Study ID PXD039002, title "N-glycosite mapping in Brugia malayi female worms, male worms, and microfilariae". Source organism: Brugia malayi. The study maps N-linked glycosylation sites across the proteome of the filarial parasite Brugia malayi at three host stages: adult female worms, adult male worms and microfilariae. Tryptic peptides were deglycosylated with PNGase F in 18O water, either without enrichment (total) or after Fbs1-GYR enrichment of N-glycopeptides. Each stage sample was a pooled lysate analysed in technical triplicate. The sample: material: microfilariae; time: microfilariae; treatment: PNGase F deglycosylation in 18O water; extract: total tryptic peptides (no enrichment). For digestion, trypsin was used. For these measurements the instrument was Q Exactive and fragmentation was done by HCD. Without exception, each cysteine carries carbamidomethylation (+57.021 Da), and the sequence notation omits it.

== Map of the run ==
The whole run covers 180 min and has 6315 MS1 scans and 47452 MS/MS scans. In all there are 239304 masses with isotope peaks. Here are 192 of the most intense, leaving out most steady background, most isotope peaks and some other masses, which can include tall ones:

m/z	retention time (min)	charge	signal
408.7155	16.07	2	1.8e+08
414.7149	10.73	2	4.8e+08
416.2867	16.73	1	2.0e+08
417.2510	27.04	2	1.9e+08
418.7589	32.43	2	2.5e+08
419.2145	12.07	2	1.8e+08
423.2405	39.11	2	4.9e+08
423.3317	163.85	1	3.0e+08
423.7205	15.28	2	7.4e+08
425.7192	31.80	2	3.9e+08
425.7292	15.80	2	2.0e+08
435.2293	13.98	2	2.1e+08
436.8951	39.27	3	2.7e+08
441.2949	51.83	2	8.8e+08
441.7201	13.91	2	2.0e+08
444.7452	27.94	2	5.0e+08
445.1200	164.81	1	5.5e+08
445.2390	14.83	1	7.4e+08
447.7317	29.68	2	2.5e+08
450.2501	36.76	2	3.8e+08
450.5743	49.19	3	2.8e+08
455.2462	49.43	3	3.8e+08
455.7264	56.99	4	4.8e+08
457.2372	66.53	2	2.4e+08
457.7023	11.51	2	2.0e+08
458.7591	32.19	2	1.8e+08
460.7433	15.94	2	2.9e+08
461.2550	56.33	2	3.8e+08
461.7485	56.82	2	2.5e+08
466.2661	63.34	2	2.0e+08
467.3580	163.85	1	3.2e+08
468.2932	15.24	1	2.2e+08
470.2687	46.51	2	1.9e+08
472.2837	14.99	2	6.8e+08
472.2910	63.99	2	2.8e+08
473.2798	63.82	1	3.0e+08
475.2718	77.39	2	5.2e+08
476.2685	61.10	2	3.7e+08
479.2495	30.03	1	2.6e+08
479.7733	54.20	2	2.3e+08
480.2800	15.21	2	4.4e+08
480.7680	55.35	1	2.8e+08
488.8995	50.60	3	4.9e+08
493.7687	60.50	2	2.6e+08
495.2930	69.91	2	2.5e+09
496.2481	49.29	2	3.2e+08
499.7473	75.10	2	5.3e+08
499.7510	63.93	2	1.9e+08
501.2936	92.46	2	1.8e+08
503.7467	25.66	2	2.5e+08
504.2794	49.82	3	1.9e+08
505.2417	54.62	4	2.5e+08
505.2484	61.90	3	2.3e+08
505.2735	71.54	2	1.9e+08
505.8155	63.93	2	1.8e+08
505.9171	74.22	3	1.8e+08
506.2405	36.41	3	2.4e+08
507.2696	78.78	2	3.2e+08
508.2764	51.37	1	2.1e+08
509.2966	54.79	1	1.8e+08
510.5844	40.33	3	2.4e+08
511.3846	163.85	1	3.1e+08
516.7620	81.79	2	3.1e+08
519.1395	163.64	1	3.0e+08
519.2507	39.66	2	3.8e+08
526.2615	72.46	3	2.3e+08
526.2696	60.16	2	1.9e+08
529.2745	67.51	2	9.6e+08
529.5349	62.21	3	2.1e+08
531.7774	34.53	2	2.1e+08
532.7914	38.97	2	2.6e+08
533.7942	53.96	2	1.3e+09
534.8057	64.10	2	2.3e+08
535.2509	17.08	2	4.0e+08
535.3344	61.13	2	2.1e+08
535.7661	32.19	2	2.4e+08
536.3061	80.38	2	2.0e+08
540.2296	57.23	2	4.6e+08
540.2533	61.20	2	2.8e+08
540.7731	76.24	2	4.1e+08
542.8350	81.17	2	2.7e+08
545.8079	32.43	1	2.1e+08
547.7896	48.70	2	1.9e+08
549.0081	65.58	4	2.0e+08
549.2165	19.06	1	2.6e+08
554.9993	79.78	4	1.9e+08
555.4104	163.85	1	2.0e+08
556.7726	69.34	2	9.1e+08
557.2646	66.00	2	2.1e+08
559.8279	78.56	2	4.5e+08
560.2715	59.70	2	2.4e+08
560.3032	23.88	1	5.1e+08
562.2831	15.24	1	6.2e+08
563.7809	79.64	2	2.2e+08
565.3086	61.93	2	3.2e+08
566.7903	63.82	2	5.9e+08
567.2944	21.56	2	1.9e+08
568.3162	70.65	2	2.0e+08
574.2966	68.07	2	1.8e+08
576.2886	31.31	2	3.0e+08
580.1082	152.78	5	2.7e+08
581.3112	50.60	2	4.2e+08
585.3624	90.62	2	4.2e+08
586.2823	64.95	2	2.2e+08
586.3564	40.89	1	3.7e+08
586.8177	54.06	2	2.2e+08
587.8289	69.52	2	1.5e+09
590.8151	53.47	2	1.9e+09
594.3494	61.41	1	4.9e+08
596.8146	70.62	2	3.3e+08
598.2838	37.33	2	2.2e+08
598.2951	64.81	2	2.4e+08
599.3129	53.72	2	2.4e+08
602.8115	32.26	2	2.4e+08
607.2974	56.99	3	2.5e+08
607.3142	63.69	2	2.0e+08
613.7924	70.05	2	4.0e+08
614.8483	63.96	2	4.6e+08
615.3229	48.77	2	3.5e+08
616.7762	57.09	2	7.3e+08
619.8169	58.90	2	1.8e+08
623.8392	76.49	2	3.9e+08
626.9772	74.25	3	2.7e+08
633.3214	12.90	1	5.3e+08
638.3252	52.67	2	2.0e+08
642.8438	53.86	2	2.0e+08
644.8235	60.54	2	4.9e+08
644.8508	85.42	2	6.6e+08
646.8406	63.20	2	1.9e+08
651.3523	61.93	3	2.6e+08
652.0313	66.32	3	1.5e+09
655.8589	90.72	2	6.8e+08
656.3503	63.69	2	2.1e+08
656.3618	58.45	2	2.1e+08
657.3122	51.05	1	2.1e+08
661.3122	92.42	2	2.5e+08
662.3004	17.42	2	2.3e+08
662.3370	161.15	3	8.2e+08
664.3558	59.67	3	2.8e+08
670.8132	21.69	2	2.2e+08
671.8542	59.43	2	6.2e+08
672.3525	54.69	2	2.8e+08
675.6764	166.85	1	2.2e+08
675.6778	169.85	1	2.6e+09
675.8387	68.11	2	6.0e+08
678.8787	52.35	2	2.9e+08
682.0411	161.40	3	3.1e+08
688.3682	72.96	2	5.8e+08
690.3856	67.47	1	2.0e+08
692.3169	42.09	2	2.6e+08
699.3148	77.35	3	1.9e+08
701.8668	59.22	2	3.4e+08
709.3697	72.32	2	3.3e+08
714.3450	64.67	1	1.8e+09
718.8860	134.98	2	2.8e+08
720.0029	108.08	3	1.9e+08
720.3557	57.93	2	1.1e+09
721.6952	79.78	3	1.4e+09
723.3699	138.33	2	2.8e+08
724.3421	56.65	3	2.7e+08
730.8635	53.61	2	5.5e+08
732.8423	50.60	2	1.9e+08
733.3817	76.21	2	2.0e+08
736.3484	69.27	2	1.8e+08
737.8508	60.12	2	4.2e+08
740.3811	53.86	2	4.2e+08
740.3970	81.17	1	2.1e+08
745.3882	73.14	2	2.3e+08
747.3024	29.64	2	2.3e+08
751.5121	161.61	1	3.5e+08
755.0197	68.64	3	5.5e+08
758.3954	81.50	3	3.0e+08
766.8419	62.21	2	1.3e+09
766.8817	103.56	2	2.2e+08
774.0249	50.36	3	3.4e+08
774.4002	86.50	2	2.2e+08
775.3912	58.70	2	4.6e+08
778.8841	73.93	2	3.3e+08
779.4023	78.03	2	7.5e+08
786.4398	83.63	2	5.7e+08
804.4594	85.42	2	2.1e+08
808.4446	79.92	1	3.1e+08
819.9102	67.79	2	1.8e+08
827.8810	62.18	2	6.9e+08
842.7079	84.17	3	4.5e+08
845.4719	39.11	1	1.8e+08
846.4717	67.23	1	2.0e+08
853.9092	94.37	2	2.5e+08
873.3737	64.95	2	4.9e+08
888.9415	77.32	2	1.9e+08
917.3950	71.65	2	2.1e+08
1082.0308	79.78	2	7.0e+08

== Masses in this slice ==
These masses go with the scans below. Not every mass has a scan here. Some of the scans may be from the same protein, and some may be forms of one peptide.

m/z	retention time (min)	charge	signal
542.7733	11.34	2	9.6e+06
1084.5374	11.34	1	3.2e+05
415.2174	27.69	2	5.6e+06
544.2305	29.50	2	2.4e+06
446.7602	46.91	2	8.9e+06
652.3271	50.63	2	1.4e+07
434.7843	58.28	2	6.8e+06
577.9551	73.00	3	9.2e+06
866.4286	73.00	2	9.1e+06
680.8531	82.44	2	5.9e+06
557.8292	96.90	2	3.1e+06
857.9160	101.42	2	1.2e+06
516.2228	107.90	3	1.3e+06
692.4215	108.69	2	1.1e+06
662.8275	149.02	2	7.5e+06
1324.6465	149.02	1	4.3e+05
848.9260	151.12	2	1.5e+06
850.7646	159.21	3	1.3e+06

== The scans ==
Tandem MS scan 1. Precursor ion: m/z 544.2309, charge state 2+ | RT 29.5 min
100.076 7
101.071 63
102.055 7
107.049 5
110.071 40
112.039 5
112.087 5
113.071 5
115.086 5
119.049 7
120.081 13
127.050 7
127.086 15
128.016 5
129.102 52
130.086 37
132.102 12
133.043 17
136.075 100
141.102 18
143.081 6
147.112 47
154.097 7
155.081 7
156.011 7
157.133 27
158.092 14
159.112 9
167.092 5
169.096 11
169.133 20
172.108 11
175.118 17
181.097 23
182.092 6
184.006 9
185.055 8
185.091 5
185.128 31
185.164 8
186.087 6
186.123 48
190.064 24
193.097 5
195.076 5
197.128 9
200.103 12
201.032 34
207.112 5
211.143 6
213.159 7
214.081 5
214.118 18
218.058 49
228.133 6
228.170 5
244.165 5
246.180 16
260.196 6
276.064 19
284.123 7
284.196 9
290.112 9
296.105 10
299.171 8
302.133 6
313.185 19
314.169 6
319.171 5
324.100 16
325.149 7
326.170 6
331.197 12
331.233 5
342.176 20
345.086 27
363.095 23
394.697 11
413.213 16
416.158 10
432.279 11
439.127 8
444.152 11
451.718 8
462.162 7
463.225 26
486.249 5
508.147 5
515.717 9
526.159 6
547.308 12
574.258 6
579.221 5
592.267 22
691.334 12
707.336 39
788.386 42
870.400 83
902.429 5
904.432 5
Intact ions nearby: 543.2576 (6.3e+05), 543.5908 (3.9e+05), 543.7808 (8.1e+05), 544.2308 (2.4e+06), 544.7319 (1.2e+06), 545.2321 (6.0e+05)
Matched peaks:
y1-H2O 129.102
y1-NH3 130.086
C(cam) immonium 133.043
Y immonium 136.075
y1 147.112
a2 190.064
b2 218.058
y2-H2O 228.170
y2 246.180
internal-DSV-H2O 284.123
internal-DSV 302.133
internal-CDS-H2O 345.086
internal-CDS 363.095
y4 432.279
internal-YCD 439.127
internal-CDSV 462.162
y8++ 515.717
internal-YCDS 526.159
y5 547.308
y6 707.336
y7 870.400
Shortlist:
  GCYCDSVVK, probability 99%
From: Bm1202 (Bm1202, A0A0J9XNS3)

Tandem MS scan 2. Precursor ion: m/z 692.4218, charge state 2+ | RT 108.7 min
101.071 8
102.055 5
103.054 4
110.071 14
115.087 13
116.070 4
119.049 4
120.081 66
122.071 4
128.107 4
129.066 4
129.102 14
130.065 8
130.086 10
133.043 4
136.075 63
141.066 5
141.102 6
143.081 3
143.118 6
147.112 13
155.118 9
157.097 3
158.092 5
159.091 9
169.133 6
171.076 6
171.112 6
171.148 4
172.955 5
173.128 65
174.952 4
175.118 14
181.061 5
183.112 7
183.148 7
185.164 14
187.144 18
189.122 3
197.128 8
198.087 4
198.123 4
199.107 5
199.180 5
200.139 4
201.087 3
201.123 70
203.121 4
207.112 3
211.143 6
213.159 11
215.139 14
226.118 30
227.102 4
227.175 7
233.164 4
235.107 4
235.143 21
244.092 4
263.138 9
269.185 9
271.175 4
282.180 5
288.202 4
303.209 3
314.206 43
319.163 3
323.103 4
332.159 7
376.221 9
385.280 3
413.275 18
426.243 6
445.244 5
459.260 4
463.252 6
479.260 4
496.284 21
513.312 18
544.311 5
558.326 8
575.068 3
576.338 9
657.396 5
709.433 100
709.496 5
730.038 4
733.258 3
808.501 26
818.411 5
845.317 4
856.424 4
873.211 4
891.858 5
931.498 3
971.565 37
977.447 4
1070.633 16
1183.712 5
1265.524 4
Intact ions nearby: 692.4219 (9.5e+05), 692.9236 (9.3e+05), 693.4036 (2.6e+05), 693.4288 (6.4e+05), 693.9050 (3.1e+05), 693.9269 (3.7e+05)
Matched peaks:
Q immonium 101.071
Y immonium 136.075
y1-NH3 158.092
internal-VP-CO 169.133
a2 173.128
y1 175.118
b2-H2O 183.112
internal-IV-CO 185.164
internal-VP 197.128
internal-PQ-CO 198.123
internal-II-CO 199.180
b2 201.123
internal-IV 213.159
internal-PQ 226.118
internal-II 227.175
internal-VY-CO 235.143
internal-VY 263.138
y2-NH3 271.175
y2 288.202
b3 314.206
internal-IVY 376.221
a4 385.280
b4 413.275
internal-VYVP 459.260
y4-NH3 496.284
y4 513.312
b5-H2O 558.326
b5 576.338
b6-H2O 657.396
y6 709.433
y7 808.501
y8 971.565
y9 1070.633
y10 1183.712
Shortlist:
  SIIVYVPVPQLR, probability 99%
From: 40S ribosomal protein S7 (bma-rps-7, A0A0J9Y8F8)

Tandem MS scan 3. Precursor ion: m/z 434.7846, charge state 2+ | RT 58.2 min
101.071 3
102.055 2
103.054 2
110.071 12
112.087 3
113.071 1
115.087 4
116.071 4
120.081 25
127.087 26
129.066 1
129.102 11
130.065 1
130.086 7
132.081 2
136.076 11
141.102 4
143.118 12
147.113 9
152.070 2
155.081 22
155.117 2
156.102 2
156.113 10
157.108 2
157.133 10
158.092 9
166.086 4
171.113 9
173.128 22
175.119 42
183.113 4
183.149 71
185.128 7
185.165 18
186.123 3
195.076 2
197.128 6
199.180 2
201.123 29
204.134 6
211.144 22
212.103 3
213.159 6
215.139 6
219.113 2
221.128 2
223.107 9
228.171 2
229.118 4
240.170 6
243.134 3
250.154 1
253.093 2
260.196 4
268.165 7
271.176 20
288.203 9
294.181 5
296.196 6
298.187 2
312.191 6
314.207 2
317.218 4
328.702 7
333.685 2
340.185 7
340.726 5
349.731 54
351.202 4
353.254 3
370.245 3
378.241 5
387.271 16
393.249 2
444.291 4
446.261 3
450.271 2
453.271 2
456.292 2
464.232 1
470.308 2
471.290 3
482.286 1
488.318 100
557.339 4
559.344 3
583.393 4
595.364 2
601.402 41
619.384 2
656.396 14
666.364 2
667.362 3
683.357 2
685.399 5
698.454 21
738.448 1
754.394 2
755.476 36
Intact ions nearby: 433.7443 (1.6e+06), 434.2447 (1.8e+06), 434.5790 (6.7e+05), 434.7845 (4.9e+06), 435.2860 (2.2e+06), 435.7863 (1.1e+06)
Matched peaks:
R-NH3 immonium 112.087
internal-GP-CO 127.087
a2 143.118
internal-GP 155.081
y1-H2O 157.108
y1-NH3 158.092
b2 171.113
internal-TV-CO 173.128
y1 175.119
internal-TV-H2O 183.113
internal-PI-CO 183.149
internal-VI-CO 185.165
internal-IT-H2O 197.128
internal-TV 201.123
internal-PI 211.144
internal-VI 213.159
internal-IT 215.139
a3 240.170
b3-H2O 250.154
b3 268.165
y2-NH3 271.176
y2 288.203
internal-PIT-H2O 294.181
internal-ITV-H2O 296.196
internal-PIT 312.191
internal-ITV 314.207
y6-H2O++ 340.726
y6++ 349.731
y3-NH3 370.245
y7++ 378.241
y3 387.271
y4-H2O 470.308
y4-NH3 471.290
y4 488.318
y5-H2O 583.393
y5 601.402
y6 698.454
y7-NH3 738.448
y7 755.476
Shortlist:
  LGPITVIR, probability 99%
From: Bm1202 (Bm1202, A0A0J9XNS3)

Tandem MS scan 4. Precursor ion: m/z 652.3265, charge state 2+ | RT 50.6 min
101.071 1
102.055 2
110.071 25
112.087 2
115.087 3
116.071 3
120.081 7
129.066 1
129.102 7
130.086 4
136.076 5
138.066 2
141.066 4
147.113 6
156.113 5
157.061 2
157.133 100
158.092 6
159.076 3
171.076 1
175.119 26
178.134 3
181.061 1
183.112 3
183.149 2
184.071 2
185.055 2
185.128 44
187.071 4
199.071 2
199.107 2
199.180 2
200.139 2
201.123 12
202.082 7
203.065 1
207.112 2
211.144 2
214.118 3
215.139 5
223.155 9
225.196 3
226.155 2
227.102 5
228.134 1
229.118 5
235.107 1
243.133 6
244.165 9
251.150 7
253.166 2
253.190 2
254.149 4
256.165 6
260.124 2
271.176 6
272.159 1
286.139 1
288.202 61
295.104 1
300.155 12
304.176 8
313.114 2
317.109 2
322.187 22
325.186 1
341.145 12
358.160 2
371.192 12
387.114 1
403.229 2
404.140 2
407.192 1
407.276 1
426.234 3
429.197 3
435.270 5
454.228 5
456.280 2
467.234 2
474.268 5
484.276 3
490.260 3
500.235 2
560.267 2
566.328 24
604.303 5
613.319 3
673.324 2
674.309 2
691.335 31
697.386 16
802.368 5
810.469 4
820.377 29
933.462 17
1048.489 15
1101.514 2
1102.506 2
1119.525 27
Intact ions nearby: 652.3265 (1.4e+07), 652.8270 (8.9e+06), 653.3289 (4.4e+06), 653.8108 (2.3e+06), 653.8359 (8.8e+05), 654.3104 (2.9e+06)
Matched peaks:
E immonium 102.055
R-NH3 immonium 112.087
a2 157.133
y1-NH3 158.092
internal-AD-CO 159.076
y1 175.119
internal-SN-H2O 184.071
internal-SD-H2O 185.055
b2 185.128
internal-AD 187.071
internal-DL-CO 201.123
internal-SN 202.082
internal-SD 203.065
internal-LE-CO 215.139
internal-DL 229.118
internal-LE 243.133
b3 256.165
y2-NH3 271.176
y2 288.202
internal-IAD 300.155
internal-NSD 317.109
internal-DLE 358.160
b4 371.192
y3 403.229
internal-SNSD 404.140
internal-ADLE 429.197
a5 456.280
y8++ 467.234
b5 484.276
y4 490.260
y10++ 560.267
y5 604.303
b6 613.319
y6-H2O 673.324
y6-NH3 674.309
y6 691.335
y7-H2O 802.368
y7 820.377
y8 933.462
y9 1048.489
y10-H2O 1101.514
y10-NH3 1102.506
y10 1119.525
Shortlist:
  AIADLESNSDIR, probability 99%
From: 40S ribosomal protein S7 (bma-rps-7, A0A0J9Y8F8)

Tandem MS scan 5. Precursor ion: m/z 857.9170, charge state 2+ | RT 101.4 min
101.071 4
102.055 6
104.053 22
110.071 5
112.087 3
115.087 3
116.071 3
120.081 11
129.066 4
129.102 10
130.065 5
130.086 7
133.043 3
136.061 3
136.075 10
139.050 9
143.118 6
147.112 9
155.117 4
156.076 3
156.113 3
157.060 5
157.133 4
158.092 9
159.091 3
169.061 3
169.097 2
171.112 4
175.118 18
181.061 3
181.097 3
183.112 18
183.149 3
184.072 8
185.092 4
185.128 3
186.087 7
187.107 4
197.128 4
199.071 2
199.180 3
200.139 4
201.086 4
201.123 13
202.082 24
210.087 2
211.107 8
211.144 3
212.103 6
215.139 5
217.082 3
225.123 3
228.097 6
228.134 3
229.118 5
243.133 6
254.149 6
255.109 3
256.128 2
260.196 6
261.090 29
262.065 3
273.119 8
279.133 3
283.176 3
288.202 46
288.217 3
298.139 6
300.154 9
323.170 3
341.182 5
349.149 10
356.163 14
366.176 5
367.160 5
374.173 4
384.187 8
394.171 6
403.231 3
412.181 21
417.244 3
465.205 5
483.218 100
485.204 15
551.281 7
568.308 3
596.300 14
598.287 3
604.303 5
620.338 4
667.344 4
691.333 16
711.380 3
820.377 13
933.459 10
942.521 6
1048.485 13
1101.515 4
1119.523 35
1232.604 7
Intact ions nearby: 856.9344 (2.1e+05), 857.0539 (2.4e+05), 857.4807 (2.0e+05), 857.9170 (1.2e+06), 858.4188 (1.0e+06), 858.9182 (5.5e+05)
Against scan 4, the neutral mass is about 411.18 Da heavier. Shared peaks include that scan's y2, y3, y5, y6, y7, y8, y9 and y10. Shifted by that mass: that scan's b2 to 596.300 (b6 here), b3 to 667.344 (b7 here).
Matched peaks:
Q immonium 101.071
E immonium 102.055
R-NH3 immonium 112.087
internal-AI-CO 157.133
y1-NH3 158.092
internal-VS-H2O 169.097
y1 175.118
a2 183.112
internal-SN-H2O 184.072
internal-AI 185.128
internal-NA 186.087
internal-VS 187.107
internal-ES-H2O 199.071
internal-DL-CO 201.123
internal-SN 202.082
b2 211.107
internal-LE-CO 215.139
internal-ES 217.082
internal-LE-H2O 225.123
internal-DL 229.118
internal-LE 243.133
internal-SNA-H2O 255.109
internal-SNA 273.119
y2 288.202
b3 298.139
internal-IAD 300.154
a4 384.187
b4-H2O 394.171
y3 403.231
b4 412.181
b5-H2O 465.205
b5 483.218
a6 568.308
b6 596.300
y5 604.303
b7 667.344
y6 691.333
y7 820.377
y8 933.459
y9 1048.485
y10-H2O 1101.515
y10 1119.523
y11 1232.604
Shortlist:
  [Gln->pyro-Glu]-QVSNAIADLESNSDIR, probability 99%
From: 40S ribosomal protein S7 (bma-rps-7, A0A0J9Y8F8)

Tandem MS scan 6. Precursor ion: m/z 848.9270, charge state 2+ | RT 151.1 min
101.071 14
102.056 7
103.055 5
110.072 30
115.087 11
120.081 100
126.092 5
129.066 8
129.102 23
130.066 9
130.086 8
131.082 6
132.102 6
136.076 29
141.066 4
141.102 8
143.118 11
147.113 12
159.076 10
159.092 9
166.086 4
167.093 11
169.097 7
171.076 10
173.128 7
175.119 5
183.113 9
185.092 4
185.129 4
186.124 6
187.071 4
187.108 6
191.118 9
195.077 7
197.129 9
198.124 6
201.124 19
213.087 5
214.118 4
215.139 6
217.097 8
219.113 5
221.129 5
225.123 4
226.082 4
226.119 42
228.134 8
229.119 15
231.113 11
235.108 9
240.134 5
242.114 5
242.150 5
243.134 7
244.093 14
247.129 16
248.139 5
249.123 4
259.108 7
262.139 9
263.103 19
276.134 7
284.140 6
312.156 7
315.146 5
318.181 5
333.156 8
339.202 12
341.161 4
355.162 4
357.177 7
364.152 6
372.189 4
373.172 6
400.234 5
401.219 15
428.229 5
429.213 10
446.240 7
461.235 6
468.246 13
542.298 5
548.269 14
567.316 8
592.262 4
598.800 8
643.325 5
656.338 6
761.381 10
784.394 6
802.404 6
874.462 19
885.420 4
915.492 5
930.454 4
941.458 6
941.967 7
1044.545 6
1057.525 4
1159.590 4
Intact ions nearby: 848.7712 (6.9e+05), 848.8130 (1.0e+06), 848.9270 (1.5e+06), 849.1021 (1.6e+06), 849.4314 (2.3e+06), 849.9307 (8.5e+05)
Matched peaks:
a1 101.071
E immonium 102.056
F immonium 120.081
y1 132.102
y2-H2O 229.119
y2 247.129
a2 248.139
b2-NH3 259.108
b2 276.134
b3-H2O 315.146
internal-FGI 318.181
b3 333.156
internal-IDQ 357.177
b4-H2O 428.229
b4-NH3 429.213
b4 446.240
b5-NH3 542.298
b6-H2O 656.338
b7-H2O 784.394
b7 802.404
b8 915.492
b9 1044.545
Shortlist:
  QFGIIDQIETSAFDL, probability 99%
From: ATP-dependent Clp protease proteolytic subunit (bma-clpp-1, A0A0H5S7U2)

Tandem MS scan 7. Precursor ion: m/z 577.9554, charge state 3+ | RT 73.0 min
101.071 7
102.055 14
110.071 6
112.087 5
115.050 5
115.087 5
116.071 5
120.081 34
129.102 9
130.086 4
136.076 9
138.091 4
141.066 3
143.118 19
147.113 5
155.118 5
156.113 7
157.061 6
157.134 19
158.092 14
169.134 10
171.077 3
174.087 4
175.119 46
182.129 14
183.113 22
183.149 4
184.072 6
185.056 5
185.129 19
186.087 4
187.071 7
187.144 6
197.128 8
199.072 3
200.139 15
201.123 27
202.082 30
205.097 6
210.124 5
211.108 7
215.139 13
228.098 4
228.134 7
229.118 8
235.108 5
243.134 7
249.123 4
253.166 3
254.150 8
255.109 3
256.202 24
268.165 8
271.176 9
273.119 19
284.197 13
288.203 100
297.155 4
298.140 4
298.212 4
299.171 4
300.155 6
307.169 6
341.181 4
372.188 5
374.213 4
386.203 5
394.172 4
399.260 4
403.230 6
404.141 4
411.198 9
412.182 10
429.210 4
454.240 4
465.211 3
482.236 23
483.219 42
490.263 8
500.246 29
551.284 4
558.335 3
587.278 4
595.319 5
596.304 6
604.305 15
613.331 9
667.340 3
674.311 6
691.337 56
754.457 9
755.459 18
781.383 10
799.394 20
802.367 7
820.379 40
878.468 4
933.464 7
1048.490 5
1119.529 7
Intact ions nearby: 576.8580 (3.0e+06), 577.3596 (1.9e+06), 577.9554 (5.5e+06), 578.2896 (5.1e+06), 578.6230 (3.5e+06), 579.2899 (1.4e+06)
Compared with scan 5, this peptide measures about 17.02 Da heavier. The peaks in common include scan 5's y2, y3, y5, y6, y7, y8, y9 and y10. Moved by the same mass: scan 5's b2 to 228.134, b4 to 429.210, b5 to 500.246, b6 to 613.331.
Matched peaks:
a1 101.071
E immonium 102.055
R-NH3 immonium 112.087
internal-AI-CO 157.134
y1-NH3 158.092
internal-SN-CO 174.087
y1 175.119
internal-SN-H2O 184.072
internal-AI 185.129
internal-NA 186.087
internal-AD 187.071
a2 200.139
internal-DL-CO 201.123
internal-SN 202.082
b2-H2O 210.124
b2-NH3 211.108
internal-LE-CO 215.139
b2 228.134
internal-DL 229.118
internal-LE 243.134
internal-SNA-H2O 255.109
y2-NH3 271.176
internal-SNA 273.119
y2 288.203
b3-H2O 297.155
b3-NH3 298.140
internal-NAI 299.171
internal-IAD 300.155
internal-VSNA 372.188
y3-NH3 386.203
y3 403.230
internal-SNSD 404.141
b4-H2O 411.198
b4-NH3 412.182
b4 429.210
b5-H2O 482.236
b5-NH3 483.219
y4 490.263
b5 500.246
y5-NH3 587.278
b6-H2O 595.319
b6-NH3 596.304
y5 604.305
b6 613.331
b7-NH3 667.340
y6-NH3 674.311
y6 691.337
b8-H2O 781.383
b8 799.394
y7-H2O 802.367
y7 820.379
y8 933.464
y9 1048.490
y10 1119.529
Shortlist:
  QVSNAIADLESNSDIR, probability 99%
From: 40S ribosomal protein S7 (bma-rps-7, A0A0J9Y8F8)

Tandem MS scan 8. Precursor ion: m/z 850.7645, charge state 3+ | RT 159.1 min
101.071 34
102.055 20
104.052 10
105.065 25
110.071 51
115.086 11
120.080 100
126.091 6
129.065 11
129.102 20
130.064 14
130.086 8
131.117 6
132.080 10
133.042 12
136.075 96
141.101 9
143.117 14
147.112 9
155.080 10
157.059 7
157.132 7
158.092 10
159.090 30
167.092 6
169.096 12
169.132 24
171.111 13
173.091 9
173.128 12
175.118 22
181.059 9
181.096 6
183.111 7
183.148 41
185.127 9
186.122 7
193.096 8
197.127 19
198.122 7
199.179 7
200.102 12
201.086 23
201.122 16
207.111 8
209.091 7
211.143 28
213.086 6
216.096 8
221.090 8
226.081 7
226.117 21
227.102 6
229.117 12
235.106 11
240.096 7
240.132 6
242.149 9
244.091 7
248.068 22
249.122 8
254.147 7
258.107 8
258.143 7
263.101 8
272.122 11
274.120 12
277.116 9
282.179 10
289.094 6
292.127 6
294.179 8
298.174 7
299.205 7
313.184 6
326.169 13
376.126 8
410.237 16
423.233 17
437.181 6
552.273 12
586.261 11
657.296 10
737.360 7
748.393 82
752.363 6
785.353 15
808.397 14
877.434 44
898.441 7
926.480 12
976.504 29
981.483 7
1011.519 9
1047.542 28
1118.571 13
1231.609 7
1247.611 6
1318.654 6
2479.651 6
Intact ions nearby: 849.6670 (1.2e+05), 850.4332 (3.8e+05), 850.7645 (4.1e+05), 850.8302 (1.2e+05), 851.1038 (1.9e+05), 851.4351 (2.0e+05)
Matched peaks:
Q immonium 101.071
E immonium 102.055
F immonium 120.080
C(cam) immonium 133.042
Y immonium 136.075
y1-NH3 158.092
y1 175.118
internal-AAV 242.149
b2 248.068
internal-AEA 272.122
internal-PIA 282.179
internal-GYA 292.127
internal-IAQ 313.184
internal-VEP 326.169
b3 376.126
internal-QPIA 410.237
y3 423.233
y4 552.273
b5 586.261
b6 657.296
y6 748.393
b7 785.353
y7 877.434
b8 898.441
y8 976.504
b9 1011.519
y9 1047.542
y10 1118.571
b11 1231.609
y11 1247.611
y12 1318.654
Shortlist:
  SCQPIAQILGYAEAAVEPVEFTR via the M+1 peak, probability 99%
From: Acetyl-CoA acyltransferases family protein (Bm13843, A0A0R3RE11)

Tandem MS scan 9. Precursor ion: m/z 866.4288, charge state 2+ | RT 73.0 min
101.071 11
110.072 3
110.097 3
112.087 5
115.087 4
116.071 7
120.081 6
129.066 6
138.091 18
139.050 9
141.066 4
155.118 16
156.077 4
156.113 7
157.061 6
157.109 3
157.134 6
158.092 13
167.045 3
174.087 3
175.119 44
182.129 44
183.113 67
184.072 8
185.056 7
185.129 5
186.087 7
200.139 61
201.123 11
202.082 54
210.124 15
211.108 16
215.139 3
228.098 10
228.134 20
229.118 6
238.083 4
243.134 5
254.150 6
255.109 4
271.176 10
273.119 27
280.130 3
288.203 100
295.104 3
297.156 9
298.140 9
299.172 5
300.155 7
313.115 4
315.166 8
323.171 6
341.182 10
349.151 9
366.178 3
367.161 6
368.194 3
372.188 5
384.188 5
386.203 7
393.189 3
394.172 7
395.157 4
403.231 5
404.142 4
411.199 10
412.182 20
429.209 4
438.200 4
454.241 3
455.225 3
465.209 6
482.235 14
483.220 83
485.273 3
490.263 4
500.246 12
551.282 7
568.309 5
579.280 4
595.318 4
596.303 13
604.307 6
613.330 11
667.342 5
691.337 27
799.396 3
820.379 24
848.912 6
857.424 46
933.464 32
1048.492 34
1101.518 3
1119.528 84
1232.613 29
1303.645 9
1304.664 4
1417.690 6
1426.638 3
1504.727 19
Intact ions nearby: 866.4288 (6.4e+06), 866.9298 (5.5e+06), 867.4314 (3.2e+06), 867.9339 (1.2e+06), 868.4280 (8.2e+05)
The same neutral mass as scan 7, at another charge and at about the same time. Recurring here: that scan's y3, y4, y5, y6, y7, y8, y9 and y10.
Matched peaks:
a1 101.071
R-NH3 immonium 112.087
y1-H2O 157.109
internal-AI-CO 157.134
y1-NH3 158.092
internal-SN-CO 174.087
y1 175.119
internal-SN-H2O 184.072
internal-AI 185.129
internal-NA 186.087
a2 200.139
internal-DL-CO 201.123
internal-SN 202.082
b2-H2O 210.124
b2-NH3 211.108
internal-LE-CO 215.139
b2 228.134
internal-DL 229.118
internal-LE 243.134
internal-SNA-H2O 255.109
y2-NH3 271.176
internal-SNA 273.119
y2 288.203
b3-H2O 297.156
b3-NH3 298.140
internal-NAI 299.172
internal-IAD 300.155
b3 315.166
internal-VSNA 372.188
y3-NH3 386.203
y3 403.231
internal-SNSD 404.142
b4-H2O 411.199
b4-NH3 412.182
b4 429.209
b5-H2O 482.235
b5-NH3 483.220
y4 490.263
b5 500.246
b6-H2O 595.318
b6-NH3 596.303
y5 604.307
b6 613.330
b7-NH3 667.342
y6 691.337
b8 799.396
y7 820.379
p-H2O++ 857.424
y8 933.464
y9 1048.492
y10-H2O 1101.518
y10 1119.528
y11 1232.613
y12 1303.645
y13 1417.690
b14-H2O 1426.638
y14 1504.727
Shortlist:
  QVSNAIADLESNSDIR, probability 99%
From: 40S ribosomal protein S7 (bma-rps-7, A0A0J9Y8F8)

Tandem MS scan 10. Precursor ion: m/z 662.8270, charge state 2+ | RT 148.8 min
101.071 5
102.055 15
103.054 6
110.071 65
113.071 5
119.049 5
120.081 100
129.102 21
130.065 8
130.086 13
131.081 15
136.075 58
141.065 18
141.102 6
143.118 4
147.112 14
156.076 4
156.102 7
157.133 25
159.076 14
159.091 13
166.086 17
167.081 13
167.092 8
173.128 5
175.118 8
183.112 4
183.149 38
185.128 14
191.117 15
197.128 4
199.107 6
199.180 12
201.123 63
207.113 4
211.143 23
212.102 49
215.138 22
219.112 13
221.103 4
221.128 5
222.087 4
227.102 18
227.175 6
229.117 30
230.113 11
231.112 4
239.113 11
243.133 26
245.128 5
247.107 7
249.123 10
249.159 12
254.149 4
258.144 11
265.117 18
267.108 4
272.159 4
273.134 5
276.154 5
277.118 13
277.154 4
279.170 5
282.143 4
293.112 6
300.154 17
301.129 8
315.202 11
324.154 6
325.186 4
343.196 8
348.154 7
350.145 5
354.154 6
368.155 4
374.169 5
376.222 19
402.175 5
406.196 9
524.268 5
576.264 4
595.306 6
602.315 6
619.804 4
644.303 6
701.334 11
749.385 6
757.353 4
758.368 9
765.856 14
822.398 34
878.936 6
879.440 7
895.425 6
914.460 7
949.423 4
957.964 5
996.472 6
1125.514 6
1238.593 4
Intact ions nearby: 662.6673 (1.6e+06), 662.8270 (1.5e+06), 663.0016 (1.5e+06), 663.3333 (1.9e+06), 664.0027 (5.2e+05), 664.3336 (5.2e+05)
Matched peaks:
E immonium 102.055
F immonium 120.081
y1 166.086
a2 201.123
b2 229.117
a3 272.159
y2 279.170
b3-H2O 282.143
b3 300.154
internal-PEP 324.154
internal-AFE 348.154
internal-EFP 374.169
y3 376.222
b5 576.264
y5 602.315
y6 749.385
b8 949.423
Shortlist:
  DIAFEFPEPLF, probability 99%
From: 40S ribosomal protein S7 (bma-rps-7, A0A0J9Y8F8)
Likely co-fragmented peptide: ASAILEYLETHYATFEK/3 at m/z 662.67, with y1 147.112, b2 159.076, b3 230.113, y2 276.154, b4 343.196, y4 524.268, y5 595.306, y6 758.368, y7 895.425, y8 996.472, y9 1125.514, y10 1238.593

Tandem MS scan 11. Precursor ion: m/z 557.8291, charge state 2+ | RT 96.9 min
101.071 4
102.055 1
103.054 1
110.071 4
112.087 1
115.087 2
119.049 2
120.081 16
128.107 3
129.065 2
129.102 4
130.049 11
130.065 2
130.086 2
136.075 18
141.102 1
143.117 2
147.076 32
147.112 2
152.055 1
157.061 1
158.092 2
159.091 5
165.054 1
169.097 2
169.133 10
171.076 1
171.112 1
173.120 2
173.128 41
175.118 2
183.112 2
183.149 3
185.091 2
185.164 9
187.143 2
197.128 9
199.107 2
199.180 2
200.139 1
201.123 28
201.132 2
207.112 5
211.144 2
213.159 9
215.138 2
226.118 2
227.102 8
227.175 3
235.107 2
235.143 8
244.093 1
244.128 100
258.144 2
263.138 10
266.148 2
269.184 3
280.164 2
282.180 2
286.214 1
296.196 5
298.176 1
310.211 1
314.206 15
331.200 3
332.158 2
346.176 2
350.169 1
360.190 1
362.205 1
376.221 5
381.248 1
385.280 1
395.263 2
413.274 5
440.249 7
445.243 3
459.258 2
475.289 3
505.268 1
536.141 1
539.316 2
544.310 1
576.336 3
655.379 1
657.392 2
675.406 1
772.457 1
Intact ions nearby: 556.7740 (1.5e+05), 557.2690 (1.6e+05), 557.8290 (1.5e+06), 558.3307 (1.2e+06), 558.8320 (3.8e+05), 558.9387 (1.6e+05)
Relative to scan 2, the neutral mass is about 269.19 Da lighter. Recurring here: that scan's b2, b3, b4 and b5. Shifted by that mass: that scan's y4 to 244.128 (y2 here), y6 to 440.249 (y4 here), y7 to 539.316 (y5 here).
Matched peaks:
Q immonium 101.071
y1-H2O 129.065
y1-NH3 130.049
Y immonium 136.075
y1 147.076
internal-VP-CO 169.133
a2 173.128
b2-H2O 183.112
internal-IV-CO 185.164
internal-VP 197.128
internal-II-CO 199.180
b2 201.123
internal-IV 213.159
y2-H2O 226.118
y2-NH3 227.102
internal-II 227.175
internal-VY-CO 235.143
y2 244.128
internal-VY 263.138
a3 286.214
b3-H2O 296.196
b3 314.206
internal-YVP 360.190
internal-VYV 362.205
internal-IVY 376.221
a4 385.280
b4-H2O 395.263
b4 413.274
y4 440.249
internal-VYVP 459.258
internal-IVYV 475.289
y5 539.316
b5 576.336
b6-H2O 657.392
b6 675.406
b7 772.457
Shortlist:
  SIIVYVPVPQ, probability 99%
From: 40S ribosomal protein S7 (bma-rps-7, A0A0J9Y8F8)

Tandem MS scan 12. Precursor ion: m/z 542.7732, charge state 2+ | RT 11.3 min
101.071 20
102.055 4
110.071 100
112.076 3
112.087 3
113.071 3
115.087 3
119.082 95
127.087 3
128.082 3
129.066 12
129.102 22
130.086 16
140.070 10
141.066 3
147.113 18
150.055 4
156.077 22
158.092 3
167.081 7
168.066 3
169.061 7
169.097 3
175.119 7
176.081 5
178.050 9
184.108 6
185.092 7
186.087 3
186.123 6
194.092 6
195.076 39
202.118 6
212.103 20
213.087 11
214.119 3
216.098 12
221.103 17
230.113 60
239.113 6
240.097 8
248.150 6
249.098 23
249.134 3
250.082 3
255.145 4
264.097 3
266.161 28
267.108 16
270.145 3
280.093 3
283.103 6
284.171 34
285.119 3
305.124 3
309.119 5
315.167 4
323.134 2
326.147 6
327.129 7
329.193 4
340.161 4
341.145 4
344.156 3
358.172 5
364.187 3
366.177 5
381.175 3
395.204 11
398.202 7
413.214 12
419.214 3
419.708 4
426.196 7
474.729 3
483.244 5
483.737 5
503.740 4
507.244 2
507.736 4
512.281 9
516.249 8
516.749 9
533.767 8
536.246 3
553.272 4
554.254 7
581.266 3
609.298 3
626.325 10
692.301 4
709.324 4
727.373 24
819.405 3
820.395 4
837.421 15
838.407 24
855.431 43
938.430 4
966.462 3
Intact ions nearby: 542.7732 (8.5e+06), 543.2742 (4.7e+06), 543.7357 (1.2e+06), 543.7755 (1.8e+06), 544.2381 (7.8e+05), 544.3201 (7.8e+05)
Matched peaks:
Q immonium 101.071
E immonium 102.055
H immonium 110.071
y1-H2O 129.102
y1-NH3 130.086
y1 147.113
internal-NV-CO 186.123
a2 202.118
b2-H2O 212.103
b2-NH3 213.087
internal-NV 214.119
internal-TN 216.098
b2 230.113
internal-EH-CO 239.113
internal-EH-H2O 249.098
y2-H2O 266.161
internal-EH 267.108
y2 284.171
internal-TNV 315.167
internal-QTN-H2O 326.147
b3-H2O 340.161
b3-NH3 341.145
internal-QTN 344.156
b3 358.172
y6++ 364.187
internal-VEH 366.177
y3-H2O 395.204
y3 413.214
y7-H2O++ 419.214
y7-NH3++ 419.708
y8-H2O++ 483.244
y8-NH3++ 483.737
y4 512.281
p-H2O++ 533.767
y5-NH3 609.298
y5 626.325
y6 727.373
y7-H2O 837.421
y7-NH3 838.407
y7 855.431
b8 938.430
y8-NH3 966.462
Shortlist:
  TQQTNVEHK, probability 99%
From: 40S ribosomal protein S7 (bma-rps-7, A0A0J9Y8F8)

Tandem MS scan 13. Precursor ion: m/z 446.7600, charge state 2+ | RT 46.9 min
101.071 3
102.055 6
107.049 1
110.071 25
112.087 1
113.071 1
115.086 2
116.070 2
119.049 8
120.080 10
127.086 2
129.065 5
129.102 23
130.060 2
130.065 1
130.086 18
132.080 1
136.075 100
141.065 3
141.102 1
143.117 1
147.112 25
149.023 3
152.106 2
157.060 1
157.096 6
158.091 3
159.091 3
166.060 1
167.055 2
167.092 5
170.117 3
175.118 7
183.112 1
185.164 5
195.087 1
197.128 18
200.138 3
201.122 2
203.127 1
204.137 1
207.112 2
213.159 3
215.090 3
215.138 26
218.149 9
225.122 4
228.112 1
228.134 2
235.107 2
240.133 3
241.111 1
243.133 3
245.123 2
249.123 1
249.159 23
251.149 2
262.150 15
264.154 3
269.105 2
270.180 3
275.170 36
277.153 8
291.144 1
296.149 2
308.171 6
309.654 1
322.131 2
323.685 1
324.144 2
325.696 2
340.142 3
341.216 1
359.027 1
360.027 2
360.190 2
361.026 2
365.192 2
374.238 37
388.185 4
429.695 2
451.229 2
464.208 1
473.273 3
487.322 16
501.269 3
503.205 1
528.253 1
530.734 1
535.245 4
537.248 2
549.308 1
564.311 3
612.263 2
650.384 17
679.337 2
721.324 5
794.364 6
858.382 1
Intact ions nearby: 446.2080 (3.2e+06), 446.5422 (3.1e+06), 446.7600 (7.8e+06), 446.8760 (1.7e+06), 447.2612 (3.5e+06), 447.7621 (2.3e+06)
Matched peaks:
internal-GA-CO 101.071
a1 102.055
internal-GA 129.065
y1-H2O 129.102
y1-NH3 130.086
Y immonium 136.075
y1 147.112
internal-VG 157.096
internal-IV-CO 185.164
y2-H2O 200.138
y2-NH3 201.122
internal-IV 213.159
a2 215.138
y2 218.149
b2-H2O 225.122
internal-VGA 228.134
b2 243.133
internal-LY-CO 249.159
internal-IVG 270.180
y3 275.170
internal-LY 277.153
y6++ 325.696
internal-IVGA 341.216
y4 374.238
b3-H2O 388.185
y5 487.322
b4-H2O 501.269
y6 650.384
Shortlist:
  ELYIVGAK, probability 99%
From: 40S ribosomal protein S7 (bma-rps-7, A0A0J9Y8F8)

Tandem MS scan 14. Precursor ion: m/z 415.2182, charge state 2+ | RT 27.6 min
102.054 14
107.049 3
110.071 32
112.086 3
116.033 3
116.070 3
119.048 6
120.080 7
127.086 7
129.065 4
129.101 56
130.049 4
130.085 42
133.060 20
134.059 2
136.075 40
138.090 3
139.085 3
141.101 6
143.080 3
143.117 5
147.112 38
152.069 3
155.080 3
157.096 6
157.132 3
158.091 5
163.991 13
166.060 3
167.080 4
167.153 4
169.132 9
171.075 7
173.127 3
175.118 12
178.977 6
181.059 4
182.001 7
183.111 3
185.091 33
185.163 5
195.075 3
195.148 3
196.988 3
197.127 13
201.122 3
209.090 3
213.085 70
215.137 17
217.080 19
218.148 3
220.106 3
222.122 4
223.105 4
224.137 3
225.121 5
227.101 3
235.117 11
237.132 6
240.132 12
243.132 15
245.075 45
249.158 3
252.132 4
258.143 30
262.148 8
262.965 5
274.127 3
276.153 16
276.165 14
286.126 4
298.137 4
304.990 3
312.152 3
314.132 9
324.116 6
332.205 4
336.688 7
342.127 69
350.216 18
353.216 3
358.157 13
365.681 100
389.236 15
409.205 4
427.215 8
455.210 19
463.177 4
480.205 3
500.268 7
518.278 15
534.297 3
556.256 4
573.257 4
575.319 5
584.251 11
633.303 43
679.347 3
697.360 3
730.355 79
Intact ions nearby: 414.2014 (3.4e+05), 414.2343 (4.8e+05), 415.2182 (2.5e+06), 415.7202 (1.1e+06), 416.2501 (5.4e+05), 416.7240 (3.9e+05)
Matched peaks:
E immonium 102.054
y1-H2O 129.101
y1-NH3 130.085
y1 147.112
a2 169.132
b2 197.127
y2-H2O 258.143
y2 276.153
b3 312.152
internal-PDE-H2O 324.116
internal-PDE 342.127
internal-DEL 358.157
y6++ 365.681
y3 389.236
internal-PDEL 455.210
y4-H2O 500.268
y4 518.278
internal-PDELE 584.251
y5 633.303
y6 730.355
Shortlist:
  VPDELEK, probability 99%
From: 40S ribosomal protein S7 (bma-rps-7, A0A0J9Y8F8)

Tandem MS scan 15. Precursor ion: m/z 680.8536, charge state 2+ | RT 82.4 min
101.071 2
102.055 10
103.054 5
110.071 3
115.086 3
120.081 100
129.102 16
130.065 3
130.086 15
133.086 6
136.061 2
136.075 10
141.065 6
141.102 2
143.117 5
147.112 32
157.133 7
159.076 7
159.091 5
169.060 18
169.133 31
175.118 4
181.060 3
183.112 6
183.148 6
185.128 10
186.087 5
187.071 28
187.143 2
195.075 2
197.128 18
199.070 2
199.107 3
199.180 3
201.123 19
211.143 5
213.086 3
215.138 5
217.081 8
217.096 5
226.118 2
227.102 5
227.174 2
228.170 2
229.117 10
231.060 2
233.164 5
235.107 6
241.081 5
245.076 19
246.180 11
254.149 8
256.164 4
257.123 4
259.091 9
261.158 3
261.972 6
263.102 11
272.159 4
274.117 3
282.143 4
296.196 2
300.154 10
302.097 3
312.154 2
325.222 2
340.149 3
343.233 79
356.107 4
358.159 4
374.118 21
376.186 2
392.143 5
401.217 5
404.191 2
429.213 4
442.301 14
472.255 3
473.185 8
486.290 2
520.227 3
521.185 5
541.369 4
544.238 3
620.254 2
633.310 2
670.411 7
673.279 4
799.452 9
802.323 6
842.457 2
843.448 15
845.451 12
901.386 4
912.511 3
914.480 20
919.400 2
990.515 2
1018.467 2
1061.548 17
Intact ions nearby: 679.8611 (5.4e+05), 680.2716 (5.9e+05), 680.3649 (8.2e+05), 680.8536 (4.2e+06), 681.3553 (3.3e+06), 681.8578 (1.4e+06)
Matched peaks:
a1 102.055
F immonium 120.081
y1-H2O 129.102
y1-NH3 130.086
y1 147.112
a2 159.076
b2-H2O 169.060
internal-VP-CO 169.133
b2 187.071
internal-VP 197.128
internal-EV-CO 201.123
internal-DE-CO 217.081
y2-H2O 228.170
internal-EV 229.117
internal-LF-CO 233.164
internal-FD-CO 235.107
internal-EE-H2O 241.081
internal-DE 245.076
y2 246.180
internal-EE 259.091
internal-LF 261.158
internal-FD 263.102
a3 272.159
b3-H2O 282.143
internal-VVP 296.196
b3 300.154
y3-H2O 325.222
internal-EEV-H2O 340.149
y3 343.233
internal-DEE-H2O 356.107
internal-EEV 358.159
internal-DEE 374.118
internal-LFD 376.186
internal-FDE 392.143
b4-H2O 429.213
y4 442.301
internal-DEEV 473.185
internal-FDEE 521.185
y5 541.369
b5-H2O 544.238
y6 670.411
b6-H2O 673.279
y7 799.452
b7-H2O 802.323
b8-H2O 901.386
y8 914.480
b8 919.400
b9 1018.467
y9 1061.548
Shortlist:
  EGLFDEEVVPVK, probability 99%
From: Acetyl-CoA acyltransferases family protein (Bm13843, A0A0R3RE11)

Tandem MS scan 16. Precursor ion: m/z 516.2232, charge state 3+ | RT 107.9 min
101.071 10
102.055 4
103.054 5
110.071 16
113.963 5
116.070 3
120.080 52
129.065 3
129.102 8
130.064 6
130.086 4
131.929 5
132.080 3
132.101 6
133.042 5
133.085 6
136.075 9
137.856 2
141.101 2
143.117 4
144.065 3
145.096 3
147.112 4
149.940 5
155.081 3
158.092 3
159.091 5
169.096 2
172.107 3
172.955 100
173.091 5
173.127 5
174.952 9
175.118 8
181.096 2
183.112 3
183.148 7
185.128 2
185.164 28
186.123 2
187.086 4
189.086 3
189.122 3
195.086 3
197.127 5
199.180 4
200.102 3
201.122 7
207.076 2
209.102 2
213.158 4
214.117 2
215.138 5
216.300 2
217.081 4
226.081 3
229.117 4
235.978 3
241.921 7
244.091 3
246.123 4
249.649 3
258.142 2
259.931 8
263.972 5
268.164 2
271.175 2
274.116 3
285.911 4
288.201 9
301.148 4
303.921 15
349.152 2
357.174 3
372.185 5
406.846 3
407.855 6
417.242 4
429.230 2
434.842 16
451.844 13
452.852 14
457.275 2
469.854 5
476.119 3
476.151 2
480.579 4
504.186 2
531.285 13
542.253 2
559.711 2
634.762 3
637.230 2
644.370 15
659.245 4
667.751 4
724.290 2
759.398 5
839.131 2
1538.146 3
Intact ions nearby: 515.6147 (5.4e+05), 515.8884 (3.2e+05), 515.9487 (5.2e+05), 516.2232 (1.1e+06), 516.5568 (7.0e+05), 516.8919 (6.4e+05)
Matched peaks: no assignments
Shortlist: unknown

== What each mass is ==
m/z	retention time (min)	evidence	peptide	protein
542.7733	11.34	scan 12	TQQTNVEHK	bma-rps-7
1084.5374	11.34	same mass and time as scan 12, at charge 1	TQQTNVEHK	bma-rps-7
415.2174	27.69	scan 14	VPDELEK	bma-rps-7
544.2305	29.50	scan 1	GCYCDSVVK	Bm1202 (A0A0J9XNS3)
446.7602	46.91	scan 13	ELYIVGAK	bma-rps-7
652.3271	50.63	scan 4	AIADLESNSDIR	bma-rps-7
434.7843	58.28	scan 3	LGPITVIR	Bm1202 (A0A0J9XNS3)
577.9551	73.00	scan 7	QVSNAIADLESNSDIR	bma-rps-7
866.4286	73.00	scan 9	QVSNAIADLESNSDIR	bma-rps-7
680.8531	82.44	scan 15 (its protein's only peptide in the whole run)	EGLFDEEVVPVK	Acetyl-CoA acyltransferases family protein (A0A0R3RE11) (rests on one peptide)
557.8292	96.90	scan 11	SIIVYVPVPQ	bma-rps-7
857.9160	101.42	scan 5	[Gln->pyro-Glu]-QVSNAIADLESNSDIR	bma-rps-7
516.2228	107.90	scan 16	unknown	-
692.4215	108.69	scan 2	SIIVYVPVPQLR	bma-rps-7
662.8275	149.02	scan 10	DIAFEFPEPLF	bma-rps-7
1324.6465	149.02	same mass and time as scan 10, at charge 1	DIAFEFPEPLF	bma-rps-7
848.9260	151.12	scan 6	QFGIIDQIETSAFDL	bma-clpp-1
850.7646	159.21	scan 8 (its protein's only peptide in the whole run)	SCQPIAQILGYAEAAVEPVEFTR via the M+1 peak	Acetyl-CoA acyltransferases family protein (A0A0R3RE11) (rests on one peptide)

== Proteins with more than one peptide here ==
- Scans 1 and 3: 2 peptides of Bm1202 (Bm1202, A0A0J9XNS3). These scans cover residues 101-109 and 119-126 of its 145 residues.
- Scans 2, 4, 5, 7, 9, 10, 11, 12, 13 and 14: 8 peptides of 40S ribosomal protein S7 (bma-rps-7, A0A0J9Y8F8). These scans cover residues 15-37, 42-49, 61-72, 164-172 and 187-197 of its 197 residues.
- Scans 8 and 15: 2 peptides of Acetyl-CoA acyltransferases family protein (Bm13843, A0A0R3RE11). These scans cover residues 209-220 and 282-304 of its 404 residues.